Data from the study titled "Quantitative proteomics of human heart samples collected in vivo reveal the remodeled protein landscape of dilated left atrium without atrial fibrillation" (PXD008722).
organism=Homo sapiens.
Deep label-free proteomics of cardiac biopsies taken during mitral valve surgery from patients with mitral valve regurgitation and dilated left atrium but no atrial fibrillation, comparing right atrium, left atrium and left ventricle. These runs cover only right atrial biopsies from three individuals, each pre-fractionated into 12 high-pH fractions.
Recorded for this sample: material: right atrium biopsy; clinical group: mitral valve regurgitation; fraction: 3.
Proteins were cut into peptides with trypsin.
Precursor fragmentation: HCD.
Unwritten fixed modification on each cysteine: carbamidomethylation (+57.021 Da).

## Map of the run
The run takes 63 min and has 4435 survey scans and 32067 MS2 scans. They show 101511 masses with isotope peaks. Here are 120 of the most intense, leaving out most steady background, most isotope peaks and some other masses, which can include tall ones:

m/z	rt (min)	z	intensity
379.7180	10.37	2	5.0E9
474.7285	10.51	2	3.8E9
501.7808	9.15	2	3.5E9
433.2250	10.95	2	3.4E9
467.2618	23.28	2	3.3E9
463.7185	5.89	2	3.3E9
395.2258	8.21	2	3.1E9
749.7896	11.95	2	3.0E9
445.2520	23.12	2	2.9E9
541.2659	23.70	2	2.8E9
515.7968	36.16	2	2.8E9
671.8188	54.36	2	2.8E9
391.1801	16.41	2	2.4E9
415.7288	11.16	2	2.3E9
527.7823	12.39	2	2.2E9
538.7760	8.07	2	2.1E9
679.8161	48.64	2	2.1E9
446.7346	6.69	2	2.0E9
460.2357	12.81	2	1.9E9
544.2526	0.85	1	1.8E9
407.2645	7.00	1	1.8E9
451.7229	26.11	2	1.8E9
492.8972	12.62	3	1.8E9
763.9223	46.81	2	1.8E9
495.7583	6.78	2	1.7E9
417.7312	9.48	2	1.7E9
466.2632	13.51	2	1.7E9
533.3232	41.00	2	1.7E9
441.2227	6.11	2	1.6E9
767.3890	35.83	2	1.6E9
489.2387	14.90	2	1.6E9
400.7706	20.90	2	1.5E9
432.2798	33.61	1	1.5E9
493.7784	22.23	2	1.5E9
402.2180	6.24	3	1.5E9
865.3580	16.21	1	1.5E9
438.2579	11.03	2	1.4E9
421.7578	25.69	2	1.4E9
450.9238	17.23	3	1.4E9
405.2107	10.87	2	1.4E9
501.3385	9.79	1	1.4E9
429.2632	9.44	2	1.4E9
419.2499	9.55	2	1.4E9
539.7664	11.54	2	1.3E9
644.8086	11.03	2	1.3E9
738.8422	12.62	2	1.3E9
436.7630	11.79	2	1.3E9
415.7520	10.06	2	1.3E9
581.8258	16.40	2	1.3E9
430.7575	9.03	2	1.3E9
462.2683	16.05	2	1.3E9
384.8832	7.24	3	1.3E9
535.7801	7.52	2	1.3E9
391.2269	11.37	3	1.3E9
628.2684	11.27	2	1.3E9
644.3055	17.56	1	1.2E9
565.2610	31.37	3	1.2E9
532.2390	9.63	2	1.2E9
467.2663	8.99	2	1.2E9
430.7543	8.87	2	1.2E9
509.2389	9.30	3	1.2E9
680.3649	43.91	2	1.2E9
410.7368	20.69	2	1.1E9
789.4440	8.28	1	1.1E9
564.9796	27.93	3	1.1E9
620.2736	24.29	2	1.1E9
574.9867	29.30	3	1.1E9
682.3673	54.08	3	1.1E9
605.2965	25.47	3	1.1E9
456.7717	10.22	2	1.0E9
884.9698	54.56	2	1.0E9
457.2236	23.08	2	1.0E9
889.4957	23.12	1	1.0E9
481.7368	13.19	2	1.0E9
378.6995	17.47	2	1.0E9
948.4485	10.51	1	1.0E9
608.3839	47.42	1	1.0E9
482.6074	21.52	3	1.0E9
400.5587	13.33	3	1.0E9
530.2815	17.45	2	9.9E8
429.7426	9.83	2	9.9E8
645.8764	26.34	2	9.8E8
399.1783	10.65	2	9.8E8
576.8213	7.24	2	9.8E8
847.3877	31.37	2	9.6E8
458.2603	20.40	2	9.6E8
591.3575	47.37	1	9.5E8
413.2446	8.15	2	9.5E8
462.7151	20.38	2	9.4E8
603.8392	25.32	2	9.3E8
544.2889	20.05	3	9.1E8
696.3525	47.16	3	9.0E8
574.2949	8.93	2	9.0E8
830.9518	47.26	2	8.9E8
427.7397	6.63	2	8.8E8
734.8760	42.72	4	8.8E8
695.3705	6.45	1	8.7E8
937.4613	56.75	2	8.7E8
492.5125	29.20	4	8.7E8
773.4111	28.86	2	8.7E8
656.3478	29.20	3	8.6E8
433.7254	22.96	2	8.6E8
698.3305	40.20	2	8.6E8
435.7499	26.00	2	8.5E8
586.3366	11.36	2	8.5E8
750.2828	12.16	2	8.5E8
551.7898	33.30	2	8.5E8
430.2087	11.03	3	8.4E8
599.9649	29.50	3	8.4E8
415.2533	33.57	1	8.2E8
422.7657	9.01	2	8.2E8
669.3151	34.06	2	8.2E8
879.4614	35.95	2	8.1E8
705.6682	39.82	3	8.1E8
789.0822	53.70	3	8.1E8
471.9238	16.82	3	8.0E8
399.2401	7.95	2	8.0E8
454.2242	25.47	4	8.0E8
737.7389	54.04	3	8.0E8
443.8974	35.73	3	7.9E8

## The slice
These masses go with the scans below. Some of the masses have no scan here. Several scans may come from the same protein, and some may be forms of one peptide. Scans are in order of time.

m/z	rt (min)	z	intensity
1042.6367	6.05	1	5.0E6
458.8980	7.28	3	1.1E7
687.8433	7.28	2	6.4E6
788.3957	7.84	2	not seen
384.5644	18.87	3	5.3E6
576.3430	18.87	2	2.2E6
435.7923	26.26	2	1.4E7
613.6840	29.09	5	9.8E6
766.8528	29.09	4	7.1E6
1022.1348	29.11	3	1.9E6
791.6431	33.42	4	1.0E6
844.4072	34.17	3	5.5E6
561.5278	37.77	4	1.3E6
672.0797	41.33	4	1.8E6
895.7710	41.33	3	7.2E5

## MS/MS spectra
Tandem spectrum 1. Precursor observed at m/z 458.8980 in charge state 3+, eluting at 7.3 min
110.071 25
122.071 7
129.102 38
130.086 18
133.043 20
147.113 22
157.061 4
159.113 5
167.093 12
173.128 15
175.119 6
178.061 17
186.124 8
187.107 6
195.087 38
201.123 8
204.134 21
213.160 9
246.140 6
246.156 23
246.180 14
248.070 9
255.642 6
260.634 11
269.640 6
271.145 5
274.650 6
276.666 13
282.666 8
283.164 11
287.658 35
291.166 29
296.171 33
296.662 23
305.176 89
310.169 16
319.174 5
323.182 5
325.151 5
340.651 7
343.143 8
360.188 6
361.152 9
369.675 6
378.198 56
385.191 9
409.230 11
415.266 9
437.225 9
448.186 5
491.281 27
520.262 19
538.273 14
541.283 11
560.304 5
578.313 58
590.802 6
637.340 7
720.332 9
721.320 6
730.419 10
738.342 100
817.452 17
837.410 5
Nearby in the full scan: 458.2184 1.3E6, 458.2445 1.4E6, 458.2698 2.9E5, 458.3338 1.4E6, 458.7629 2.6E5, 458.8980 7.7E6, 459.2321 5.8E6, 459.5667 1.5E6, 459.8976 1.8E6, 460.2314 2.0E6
First choice: GHKNTVCSLSSGK (confidence 99%)
Source protein: Phospholipase A-2-activating protein (PLAA, Q9Y263)
Assigned peaks: 147.113 = y(1) | 204.134 = y(2) | 291.166 = y(3) | 378.198 = y(4) | 491.281 = y(5) | 578.313 = y(6) | 738.342 = y(7) | 369.675 = y(7)^2+ | 837.410 = y(8) | 590.802 = y(11)^2+ | 195.087 = b(2) | 323.182 = b(3) | 437.225 = b(4) | 538.273 = b(5) | 269.640 = b(5)^2+ | 637.340 = b(6) | 319.174 = b(6)^2+ | 129.102 = y(1)-H2O | 130.086 = y(1)-NH3 | 186.124 = y(2)-H2O | 187.107 = y(2)-NH3 | 360.188 = y(4)-H2O | 560.304 = y(6)-H2O | 720.332 = y(7)-H2O | 721.320 = y(7)-NH3 | 520.262 = b(5)-H2O | 260.634 = b(5)-H2O^2+ | 310.169 = b(6)-H2O^2+ | 167.093 = a(2) | 409.230 = a(4) | 173.128 = TV-CO internal | 201.123 = TV internal | 248.070 = CS internal | 343.143 = TVC-H2O internal | 361.152 = TVC internal | 448.186 = TVCS internal | 110.071 = immonium H | 133.043 = immonium C(cam)

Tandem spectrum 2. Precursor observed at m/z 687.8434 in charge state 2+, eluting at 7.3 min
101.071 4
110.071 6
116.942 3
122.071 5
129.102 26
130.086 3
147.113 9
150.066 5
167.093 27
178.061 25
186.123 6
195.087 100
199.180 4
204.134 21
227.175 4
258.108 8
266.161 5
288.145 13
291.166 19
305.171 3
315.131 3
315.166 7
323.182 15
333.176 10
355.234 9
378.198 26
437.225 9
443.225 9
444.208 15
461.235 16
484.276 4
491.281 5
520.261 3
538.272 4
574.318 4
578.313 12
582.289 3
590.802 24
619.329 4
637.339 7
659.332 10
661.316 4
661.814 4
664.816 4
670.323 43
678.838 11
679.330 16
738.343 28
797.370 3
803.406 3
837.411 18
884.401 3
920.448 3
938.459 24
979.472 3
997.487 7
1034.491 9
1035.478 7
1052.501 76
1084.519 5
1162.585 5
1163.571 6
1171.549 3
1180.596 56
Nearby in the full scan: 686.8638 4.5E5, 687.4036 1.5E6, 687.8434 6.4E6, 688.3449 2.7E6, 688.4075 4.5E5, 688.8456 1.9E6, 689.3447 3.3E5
The same neutral mass as scan 1, in a different charge state and at about the same time. Shared peaks include scan 1's y(2), y(3), y(4), y(5), y(6), y(7), y(8) and y(11)^2+.
First choice: GHKNTVCSLSSGK (confidence 99%)
Source protein: Phospholipase A-2-activating protein (PLAA, Q9Y263)
Assigned peaks: 147.113 = y(1) | 204.134 = y(2) | 291.166 = y(3) | 378.198 = y(4) | 491.281 = y(5) | 578.313 = y(6) | 738.343 = y(7) | 837.411 = y(8) | 938.459 = y(9) | 1052.501 = y(10) | 1180.596 = y(11) | 590.802 = y(11)^2+ | 659.332 = y(12)^2+ | 195.087 = b(2) | 323.182 = b(3) | 437.225 = b(4) | 538.272 = b(5) | 637.339 = b(6) | 797.370 = b(7) | 884.401 = b(8) | 997.487 = b(9) | 1084.519 = b(10) | 1171.549 = b(11) | 129.102 = y(1)-H2O | 130.086 = y(1)-NH3 | 186.123 = y(2)-H2O | 920.448 = y(9)-H2O | 1034.491 = y(10)-H2O | 1035.478 = y(10)-NH3 | 1162.585 = y(11)-H2O | 1163.571 = y(11)-NH3 | 582.289 = y(11)-NH3^2+ | 305.171 = b(3)-H2O | 520.261 = b(5)-H2O | 619.329 = b(6)-H2O | 979.472 = b(9)-H2O | 167.093 = a(2) | 678.838 = parent-H2O^2+ | 679.330 = parent-NH3^2+ | 266.161 = HK internal | 315.166 = NTV internal | 110.071 = immonium H

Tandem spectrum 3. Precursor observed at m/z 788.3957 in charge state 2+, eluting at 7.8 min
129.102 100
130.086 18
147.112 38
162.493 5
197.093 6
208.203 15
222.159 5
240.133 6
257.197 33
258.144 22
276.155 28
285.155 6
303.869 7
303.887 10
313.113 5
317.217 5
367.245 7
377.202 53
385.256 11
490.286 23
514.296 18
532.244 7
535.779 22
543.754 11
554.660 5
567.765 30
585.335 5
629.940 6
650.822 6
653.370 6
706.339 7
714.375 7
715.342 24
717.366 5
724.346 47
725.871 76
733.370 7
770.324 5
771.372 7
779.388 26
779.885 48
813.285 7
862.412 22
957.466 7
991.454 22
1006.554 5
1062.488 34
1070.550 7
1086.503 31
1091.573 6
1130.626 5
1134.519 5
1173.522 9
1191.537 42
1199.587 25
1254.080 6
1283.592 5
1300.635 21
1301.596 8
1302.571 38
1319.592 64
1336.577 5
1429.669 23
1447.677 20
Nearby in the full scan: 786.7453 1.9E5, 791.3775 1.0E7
First choice: KKQEAEENEITEK (confidence 99%)
Source protein: Ubiquitin carboxyl-terminal hydrolase 8 (USP8, P40818)
Assigned peaks: 147.112 = y(1) | 276.155 = y(2) | 377.202 = y(3) | 490.286 = y(4) | 733.370 = y(6) | 862.412 = y(7) | 991.454 = y(8) | 1062.488 = y(9) | 1191.537 = y(10) | 1319.592 = y(11) | 1447.677 = y(12) | 724.346 = y(12)^2+ | 257.197 = b(2) | 385.256 = b(3) | 514.296 = b(4) | 585.335 = b(5) | 714.375 = b(6) | 957.466 = b(8) | 1086.503 = b(9) | 543.754 = b(9)^2+ | 1199.587 = b(10) | 1300.635 = b(11) | 650.822 = b(11)^2+ | 1429.669 = b(12) | 715.342 = b(12)^2+ | 129.102 = y(1)-H2O | 130.086 = y(1)-NH3 | 258.144 = y(2)-H2O | 1173.522 = y(10)-H2O | 1302.571 = y(11)-NH3 | 367.245 = b(3)-H2O | 706.339 = b(12)-H2O^2+ | 779.388 = parent-H2O^2+ | 779.885 = parent-NH3^2+

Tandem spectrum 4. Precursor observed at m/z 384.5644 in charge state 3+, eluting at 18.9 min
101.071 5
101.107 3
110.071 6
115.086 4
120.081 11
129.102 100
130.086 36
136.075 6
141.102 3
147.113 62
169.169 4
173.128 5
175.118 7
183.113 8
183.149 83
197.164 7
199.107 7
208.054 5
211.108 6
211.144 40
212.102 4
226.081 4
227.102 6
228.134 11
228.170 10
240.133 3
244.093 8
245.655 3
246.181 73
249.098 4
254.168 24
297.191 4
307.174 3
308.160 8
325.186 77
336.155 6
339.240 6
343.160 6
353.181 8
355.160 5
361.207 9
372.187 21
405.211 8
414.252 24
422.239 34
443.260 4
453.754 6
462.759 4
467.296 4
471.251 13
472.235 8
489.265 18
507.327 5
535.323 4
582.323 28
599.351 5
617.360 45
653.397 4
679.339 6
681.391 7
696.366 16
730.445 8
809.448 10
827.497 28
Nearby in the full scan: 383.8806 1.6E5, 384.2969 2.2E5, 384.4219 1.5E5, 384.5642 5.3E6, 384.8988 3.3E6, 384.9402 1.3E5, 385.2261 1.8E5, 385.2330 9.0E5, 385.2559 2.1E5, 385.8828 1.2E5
First choice: PLNPIKQDVK (confidence 99%)
Source protein: Inorganic pyrophosphatase (PPA1, Q15181)
Assigned peaks: 147.113 = y(1) | 246.181 = y(2) | 361.207 = y(3) | 489.265 = y(4) | 617.360 = y(5) | 730.445 = y(6) | 827.497 = y(7) | 414.252 = y(7)^2+ | 211.144 = b(2) | 325.186 = b(3) | 422.239 = b(4) | 535.323 = b(5) | 453.754 = b(8)^2+ | 129.102 = y(1)-H2O | 130.086 = y(1)-NH3 | 228.170 = y(2)-H2O | 471.251 = y(4)-H2O | 472.235 = y(4)-NH3 | 599.351 = y(5)-H2O | 462.759 = y(8)-NH3^2+ | 307.174 = b(3)-H2O | 308.160 = b(3)-NH3 | 405.211 = b(4)-NH3 | 183.149 = a(2) | 297.191 = a(3) | 507.327 = a(5) | 212.102 = NP internal | 228.134 = LN internal | 244.093 = QD internal | 339.240 = PIK internal | 343.160 = QDV internal | 372.187 = KQD internal | 467.296 = PIKQ internal | 582.323 = PIKQD internal | 681.391 = PIKQDV internal | 101.071 = immonium Q | 101.107 = immonium K

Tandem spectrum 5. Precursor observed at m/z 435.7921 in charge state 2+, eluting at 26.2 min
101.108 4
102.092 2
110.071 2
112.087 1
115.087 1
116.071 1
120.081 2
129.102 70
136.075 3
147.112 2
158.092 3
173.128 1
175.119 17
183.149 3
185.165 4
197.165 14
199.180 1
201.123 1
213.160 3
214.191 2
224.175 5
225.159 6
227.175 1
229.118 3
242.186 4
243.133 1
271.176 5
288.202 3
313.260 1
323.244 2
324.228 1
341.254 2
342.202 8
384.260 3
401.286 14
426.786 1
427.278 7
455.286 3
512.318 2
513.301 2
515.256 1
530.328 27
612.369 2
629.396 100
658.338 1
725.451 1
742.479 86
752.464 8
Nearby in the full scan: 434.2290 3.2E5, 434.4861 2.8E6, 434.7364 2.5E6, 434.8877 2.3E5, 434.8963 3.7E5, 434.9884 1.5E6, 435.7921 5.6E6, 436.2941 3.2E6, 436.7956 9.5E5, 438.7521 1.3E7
First choice: KLVELLR (confidence 85%) / KLVEILR (confidence 15%)
I/L variants: identical fragment masses.
Source protein: Lon protease homolog, mitochondrial (LONP1, P36776) (or a close relative)
Assigned peaks, assuming the first: 175.119 = y(1) | 288.202 = y(2) | 401.286 = y(3) | 530.328 = y(4) | 629.396 = y(5) | 742.479 = y(6) | 242.186 = b(2) | 341.254 = b(3) | 158.092 = y(1)-NH3 | 271.176 = y(2)-NH3 | 384.260 = y(3)-NH3 | 512.318 = y(4)-H2O | 513.301 = y(4)-NH3 | 612.369 = y(5)-NH3 | 725.451 = y(6)-NH3 | 224.175 = b(2)-H2O | 225.159 = b(2)-NH3 | 323.244 = b(3)-H2O | 324.228 = b(3)-NH3 | 101.108 = a(1) | 214.191 = a(2) | 313.260 = a(3) | 426.786 = parent-H2O^2+ | 427.278 = parent-NH3^2+ | 185.165 = LV-CO internal | 199.180 = LL-CO internal | 201.123 = VE-CO internal | 213.160 = LV internal | 227.175 = LL internal | 229.118 = VE internal | 243.133 = EL internal | 342.202 = LVE internal | 455.286 = LVEL internal | 112.087 = immonium R-NH3

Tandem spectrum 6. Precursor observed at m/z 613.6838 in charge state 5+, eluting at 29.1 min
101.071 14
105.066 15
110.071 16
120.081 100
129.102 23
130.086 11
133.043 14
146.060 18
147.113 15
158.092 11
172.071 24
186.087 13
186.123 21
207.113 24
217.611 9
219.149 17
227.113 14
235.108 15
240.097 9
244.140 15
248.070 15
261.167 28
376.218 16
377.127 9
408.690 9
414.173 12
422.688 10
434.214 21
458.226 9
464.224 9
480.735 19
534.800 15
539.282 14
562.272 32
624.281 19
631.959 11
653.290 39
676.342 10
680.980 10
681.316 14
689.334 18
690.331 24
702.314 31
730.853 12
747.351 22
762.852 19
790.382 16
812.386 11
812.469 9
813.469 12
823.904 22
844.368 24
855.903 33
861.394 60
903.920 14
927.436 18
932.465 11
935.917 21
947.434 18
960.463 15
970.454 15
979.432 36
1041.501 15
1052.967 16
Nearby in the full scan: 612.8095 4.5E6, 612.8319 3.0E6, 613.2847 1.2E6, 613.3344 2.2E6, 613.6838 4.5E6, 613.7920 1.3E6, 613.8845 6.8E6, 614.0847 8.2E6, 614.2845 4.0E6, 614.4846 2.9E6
First choice: SRW(kyn)QQGNVFSCSVM(ox)HEALHNHYTQK (confidence 90%)
Source protein: Immunoglobulin gamma-1 heavy chain (P0DOX5) (or a close relative)
Assigned peaks: 147.113 = y(1) | 376.218 = y(3) | 539.282 = y(4) | 676.342 = y(5) | 790.382 = y(6) | 927.436 = y(7) | 464.224 = y(7)^2+ | 689.334 = y(11)^2+ | 762.852 = y(12)^2+ | 812.386 = y(13)^2+ | 855.903 = y(14)^2+ | 935.917 = y(15)^2+ | 624.281 = y(15)^3+ | 979.432 = y(16)^2+ | 653.290 = y(16)^3+ | 1052.967 = y(17)^2+ | 702.314 = y(17)^3+ | 244.140 = b(2) | 434.214 = b(3) | 217.611 = b(3)^2+ | 562.272 = b(4) | 690.331 = b(5) | 747.351 = b(6) | 861.394 = b(7) | 960.463 = b(8) | 480.735 = b(8)^2+ | 844.368 = b(14)^2+ | 129.102 = y(1)-H2O | 130.086 = y(1)-NH3 | 730.853 = y(12)-CH4SO^2+ | 823.904 = y(14)-CH4SO^2+ | 903.920 = y(15)-CH4SO^2+ | 947.434 = y(16)-CH4SO^2+ | 227.113 = b(2)-NH3 | 422.688 = b(7)-NH3^2+ | 932.465 = a(8) | 158.092 = QG-CO internal | 172.071 = GN internal | 186.087 = QG internal | 207.113 = FS-CO internal | 235.108 = FS internal | 248.070 = SC internal | 101.071 = immonium Q | 110.071 = immonium H | 120.081 = immonium F | 133.043 = immonium C(cam)

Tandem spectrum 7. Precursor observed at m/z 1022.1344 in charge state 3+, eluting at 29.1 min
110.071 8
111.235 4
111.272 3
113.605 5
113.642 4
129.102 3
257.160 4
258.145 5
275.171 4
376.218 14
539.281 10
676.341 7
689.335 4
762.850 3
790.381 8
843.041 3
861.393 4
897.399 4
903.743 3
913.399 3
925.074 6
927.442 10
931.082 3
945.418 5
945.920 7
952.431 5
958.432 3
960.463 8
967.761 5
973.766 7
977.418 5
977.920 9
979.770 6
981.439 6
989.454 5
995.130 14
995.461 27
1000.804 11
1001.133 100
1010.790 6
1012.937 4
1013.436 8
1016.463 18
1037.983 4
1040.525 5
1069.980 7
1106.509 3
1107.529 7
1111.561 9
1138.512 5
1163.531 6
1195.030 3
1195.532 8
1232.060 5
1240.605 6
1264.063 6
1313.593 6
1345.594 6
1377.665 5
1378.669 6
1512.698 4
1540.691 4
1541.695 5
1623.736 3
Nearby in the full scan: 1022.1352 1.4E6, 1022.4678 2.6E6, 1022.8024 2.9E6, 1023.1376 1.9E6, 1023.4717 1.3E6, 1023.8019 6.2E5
Same neutral mass as scan 6, at another charge and at about the same time. The peaks in common include scan 6's b(8), y(3), y(4), y(5), y(6), y(7), y(11)^2+ and y(12)^2+.
First choice: SRW(kyn)QQGNVFSCSVM(ox)HEALHNHYTQK (confidence 80%)
Source protein: Immunoglobulin gamma-1 heavy chain (P0DOX5) (or a close relative), if the peptide is right
Assigned peaks: 275.171 = y(2) | 376.218 = y(3) | 539.281 = y(4) | 676.341 = y(5) | 790.381 = y(6) | 927.442 = y(7) | 1040.525 = y(8) | 1111.561 = y(9) | 1240.605 = y(10) | 1377.665 = y(11) | 689.335 = y(11)^2+ | 762.850 = y(12)^2+ | 861.393 = b(7) | 960.463 = b(8) | 1107.529 = b(9) | 1540.691 = b(13) | 977.418 = b(16)^2+ | 1012.937 = b(17)^2+ | 1195.030 = b(20)^2+ | 129.102 = y(1)-H2O | 257.160 = y(2)-H2O | 258.145 = y(2)-NH3 | 1623.736 = b(14)-CH4SO | 1512.698 = a(13) | 1000.804 = parent-CH4SO^3+ | 1016.463 = parent-NH3^3+ | 110.071 = immonium H | 977.920 = b(16)^2+ 13C | 1013.436 = b(17)^2+ 13C | 1195.532 = b(20)^2+ 13C | 1378.669 = y(11) 13C | 1541.695 = b(13) 13C

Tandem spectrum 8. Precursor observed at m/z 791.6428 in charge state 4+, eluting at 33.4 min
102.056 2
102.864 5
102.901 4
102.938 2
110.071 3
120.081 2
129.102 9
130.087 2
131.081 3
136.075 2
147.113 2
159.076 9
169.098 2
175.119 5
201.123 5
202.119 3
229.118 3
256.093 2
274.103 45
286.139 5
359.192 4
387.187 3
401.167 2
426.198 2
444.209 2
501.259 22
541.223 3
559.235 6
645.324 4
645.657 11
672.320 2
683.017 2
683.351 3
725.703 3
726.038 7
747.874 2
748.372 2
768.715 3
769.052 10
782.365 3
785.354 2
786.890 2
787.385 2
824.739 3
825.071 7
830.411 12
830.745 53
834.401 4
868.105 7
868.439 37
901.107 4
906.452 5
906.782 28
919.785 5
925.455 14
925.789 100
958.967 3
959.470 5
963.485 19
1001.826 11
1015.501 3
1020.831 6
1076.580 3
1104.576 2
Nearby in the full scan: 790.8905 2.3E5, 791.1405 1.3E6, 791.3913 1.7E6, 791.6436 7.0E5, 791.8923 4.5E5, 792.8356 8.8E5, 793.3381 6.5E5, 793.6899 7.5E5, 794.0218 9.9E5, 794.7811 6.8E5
First choice: TGDLGDINAEQLPGREHLNEPGTREGQTR picked at isotope +3 (confidence 98%)
Source protein: Phospholipase A-2-activating protein (PLAA, Q9Y263)
Assigned peaks: 175.119 = y(1) | 501.259 = y(9)^2+ | 747.874 = y(13)^2+ | 645.324 = y(17)^3+ | 683.017 = y(18)^3+ | 725.703 = y(19)^3+ | 768.715 = y(20)^3+ | 830.411 = y(22)^3+ | 868.105 = y(23)^3+ | 906.452 = y(24)^3+ | 925.455 = y(25)^3+ | 159.076 = b(2) | 274.103 = b(3) | 387.187 = b(4) | 444.209 = b(5) | 559.235 = b(6) | 672.320 = b(7) | 958.967 = b(18)^2+ | 919.785 = b(26)^3+ | 1015.501 = y(18)-NH3^2+ | 256.093 = b(3)-H2O | 426.198 = b(5)-H2O | 541.223 = b(6)-H2O | 131.081 = a(2) | 359.192 = a(4) | 286.139 = GDL internal | 401.167 = DLGD internal | 102.056 = immonium E | 110.071 = immonium H | 645.657 = y(17)^3+ 13C | 683.351 = y(18)^3+ 13C | 726.038 = y(19)^3+ 13C | 748.372 = y(13)^2+ 13C | 769.052 = y(20)^3+ 13C | 830.745 = y(22)^3+ 13C | 868.439 = y(23)^3+ 13C | 906.782 = y(24)^3+ 13C | 925.789 = y(25)^3+ 13C | 959.470 = b(18)^2+ 13C

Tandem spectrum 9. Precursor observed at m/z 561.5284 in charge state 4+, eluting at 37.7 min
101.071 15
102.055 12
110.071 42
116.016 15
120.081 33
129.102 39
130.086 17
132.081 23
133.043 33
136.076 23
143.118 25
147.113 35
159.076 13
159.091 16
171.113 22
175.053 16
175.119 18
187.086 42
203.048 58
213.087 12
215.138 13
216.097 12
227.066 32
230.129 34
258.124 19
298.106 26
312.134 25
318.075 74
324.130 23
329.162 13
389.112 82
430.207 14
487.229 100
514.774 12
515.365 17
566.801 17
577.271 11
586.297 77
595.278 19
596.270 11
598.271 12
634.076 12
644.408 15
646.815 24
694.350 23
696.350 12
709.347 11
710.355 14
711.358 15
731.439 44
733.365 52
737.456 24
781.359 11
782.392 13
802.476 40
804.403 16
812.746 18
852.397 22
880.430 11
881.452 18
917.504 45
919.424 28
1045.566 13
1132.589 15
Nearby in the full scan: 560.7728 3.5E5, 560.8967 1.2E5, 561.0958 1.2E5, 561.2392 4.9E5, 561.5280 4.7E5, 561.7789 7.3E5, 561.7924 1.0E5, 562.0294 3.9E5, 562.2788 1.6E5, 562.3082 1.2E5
First choice: AWDAHVTAVCSQDASELVRK (confidence 99%)
Source protein: NAD(P)H oxidoreductase RTN4IP1, mitochondrial (RTN4IP1, Q8WWV3)
Assigned peaks: 147.113 = y(1) | 515.365 = y(4) | 644.408 = y(5) | 731.439 = y(6) | 802.476 = y(7) | 917.504 = y(8) | 1045.566 = y(9) | 1132.589 = y(10) | 566.801 = y(10)^2+ | 646.815 = y(11)^2+ | 696.350 = y(12)^2+ | 782.392 = y(14)^2+ | 258.124 = b(2) | 781.359 = b(7) | 852.397 = b(8) | 129.102 = y(1)-H2O | 130.086 = y(1)-NH3 | 514.774 = y(9)-NH3^2+ | 230.129 = a(2) | 324.130 = DAH internal | 101.071 = immonium Q | 102.055 = immonium E | 110.071 = immonium H | 133.043 = immonium C(cam) | 159.091 = immonium W

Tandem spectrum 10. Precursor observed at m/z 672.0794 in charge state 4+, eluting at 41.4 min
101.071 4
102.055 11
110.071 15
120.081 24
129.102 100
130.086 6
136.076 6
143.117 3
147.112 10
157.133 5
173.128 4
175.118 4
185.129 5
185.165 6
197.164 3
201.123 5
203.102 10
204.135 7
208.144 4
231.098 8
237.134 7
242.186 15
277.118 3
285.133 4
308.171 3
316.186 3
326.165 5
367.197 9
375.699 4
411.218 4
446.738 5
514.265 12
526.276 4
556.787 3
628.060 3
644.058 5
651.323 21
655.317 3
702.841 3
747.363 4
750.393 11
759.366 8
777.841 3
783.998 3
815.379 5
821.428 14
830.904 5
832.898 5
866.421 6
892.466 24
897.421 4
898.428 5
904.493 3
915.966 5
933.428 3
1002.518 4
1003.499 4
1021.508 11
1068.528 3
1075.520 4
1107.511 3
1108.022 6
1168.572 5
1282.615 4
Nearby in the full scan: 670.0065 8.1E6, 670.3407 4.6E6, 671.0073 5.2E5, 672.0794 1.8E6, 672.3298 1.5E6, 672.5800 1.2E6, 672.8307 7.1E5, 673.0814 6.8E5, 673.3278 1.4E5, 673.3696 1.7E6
First choice: LKTEGNEQM(ox)KVENFEAAVHFYGK (confidence 99%)
Source protein: Small glutamine-rich tetratricopeptide repeat-containing protein alpha (SGTA, O43765)
Assigned peaks: 147.112 = y(1) | 204.135 = y(2) | 367.197 = y(3) | 514.265 = y(4) | 651.323 = y(5) | 326.165 = y(5)^2+ | 750.393 = y(6) | 375.699 = y(6)^2+ | 821.428 = y(7) | 411.218 = y(7)^2+ | 892.466 = y(8) | 446.738 = y(8)^2+ | 1021.508 = y(9) | 1168.572 = y(10) | 1282.615 = y(11) | 1107.511 = y(19)^2+ | 815.379 = y(21)^3+ | 242.186 = b(2) | 759.366 = b(13)^2+ | 832.898 = b(14)^2+ | 897.421 = b(15)^2+ | 129.102 = y(1)-H2O | 130.086 = y(1)-NH3 | 1003.499 = y(9)-H2O | 1075.520 = y(19)-CH4SO^2+ | 203.102 = TE-CO internal | 231.098 = TE internal | 237.134 = VH internal | 277.118 = FE internal | 285.133 = HF internal | 308.171 = AVH internal | 101.071 = immonium Q | 102.055 = immonium E | 110.071 = immonium H | 120.081 = immonium F | 136.076 = immonium Y | 1108.022 = y(19)^2+ 13C

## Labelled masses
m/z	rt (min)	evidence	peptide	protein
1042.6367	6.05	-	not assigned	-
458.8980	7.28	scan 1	GHKNTVCSLSSGK	PLAA
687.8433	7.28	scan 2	GHKNTVCSLSSGK	PLAA
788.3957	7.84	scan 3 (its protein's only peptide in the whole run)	KKQEAEENEITEK	USP8 (rests on one peptide)
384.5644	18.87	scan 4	PLNPIKQDVK	PPA1
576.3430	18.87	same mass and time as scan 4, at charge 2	PLNPIKQDVK	PPA1
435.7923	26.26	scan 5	KLVELLR	LONP1 (or a close relative)
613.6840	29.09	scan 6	SRW(kyn)QQGNVFSCSVM(ox)HEALHNHYTQK	Immunoglobulin gamma-1 heavy chain (P0DOX5) (or a close relative)
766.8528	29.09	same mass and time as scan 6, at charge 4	SRW(kyn)QQGNVFSCSVM(ox)HEALHNHYTQK	Immunoglobulin gamma-1 heavy chain (P0DOX5) (or a close relative)
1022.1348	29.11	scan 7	SRW(kyn)QQGNVFSCSVM(ox)HEALHNHYTQK (uncertain)	Immunoglobulin gamma-1 heavy chain (P0DOX5) (or a close relative), if the peptide is right
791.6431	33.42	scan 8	TGDLGDINAEQLPGREHLNEPGTREGQTR picked at isotope +3	PLAA
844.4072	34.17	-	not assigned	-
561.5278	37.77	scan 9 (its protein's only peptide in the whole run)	AWDAHVTAVCSQDASELVRK	RTN4IP1 (rests on one peptide)
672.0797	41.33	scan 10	LKTEGNEQM(ox)KVENFEAAVHFYGK	SGTA
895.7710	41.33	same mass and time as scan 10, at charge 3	LKTEGNEQM(ox)KVENFEAAVHFYGK	SGTA

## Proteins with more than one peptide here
- Scans 1, 2 and 8: 2 peptides of Phospholipase A-2-activating protein (PLAA, Q9Y263). These scans cover residues 110-122 and 326-354 of its 795 residues.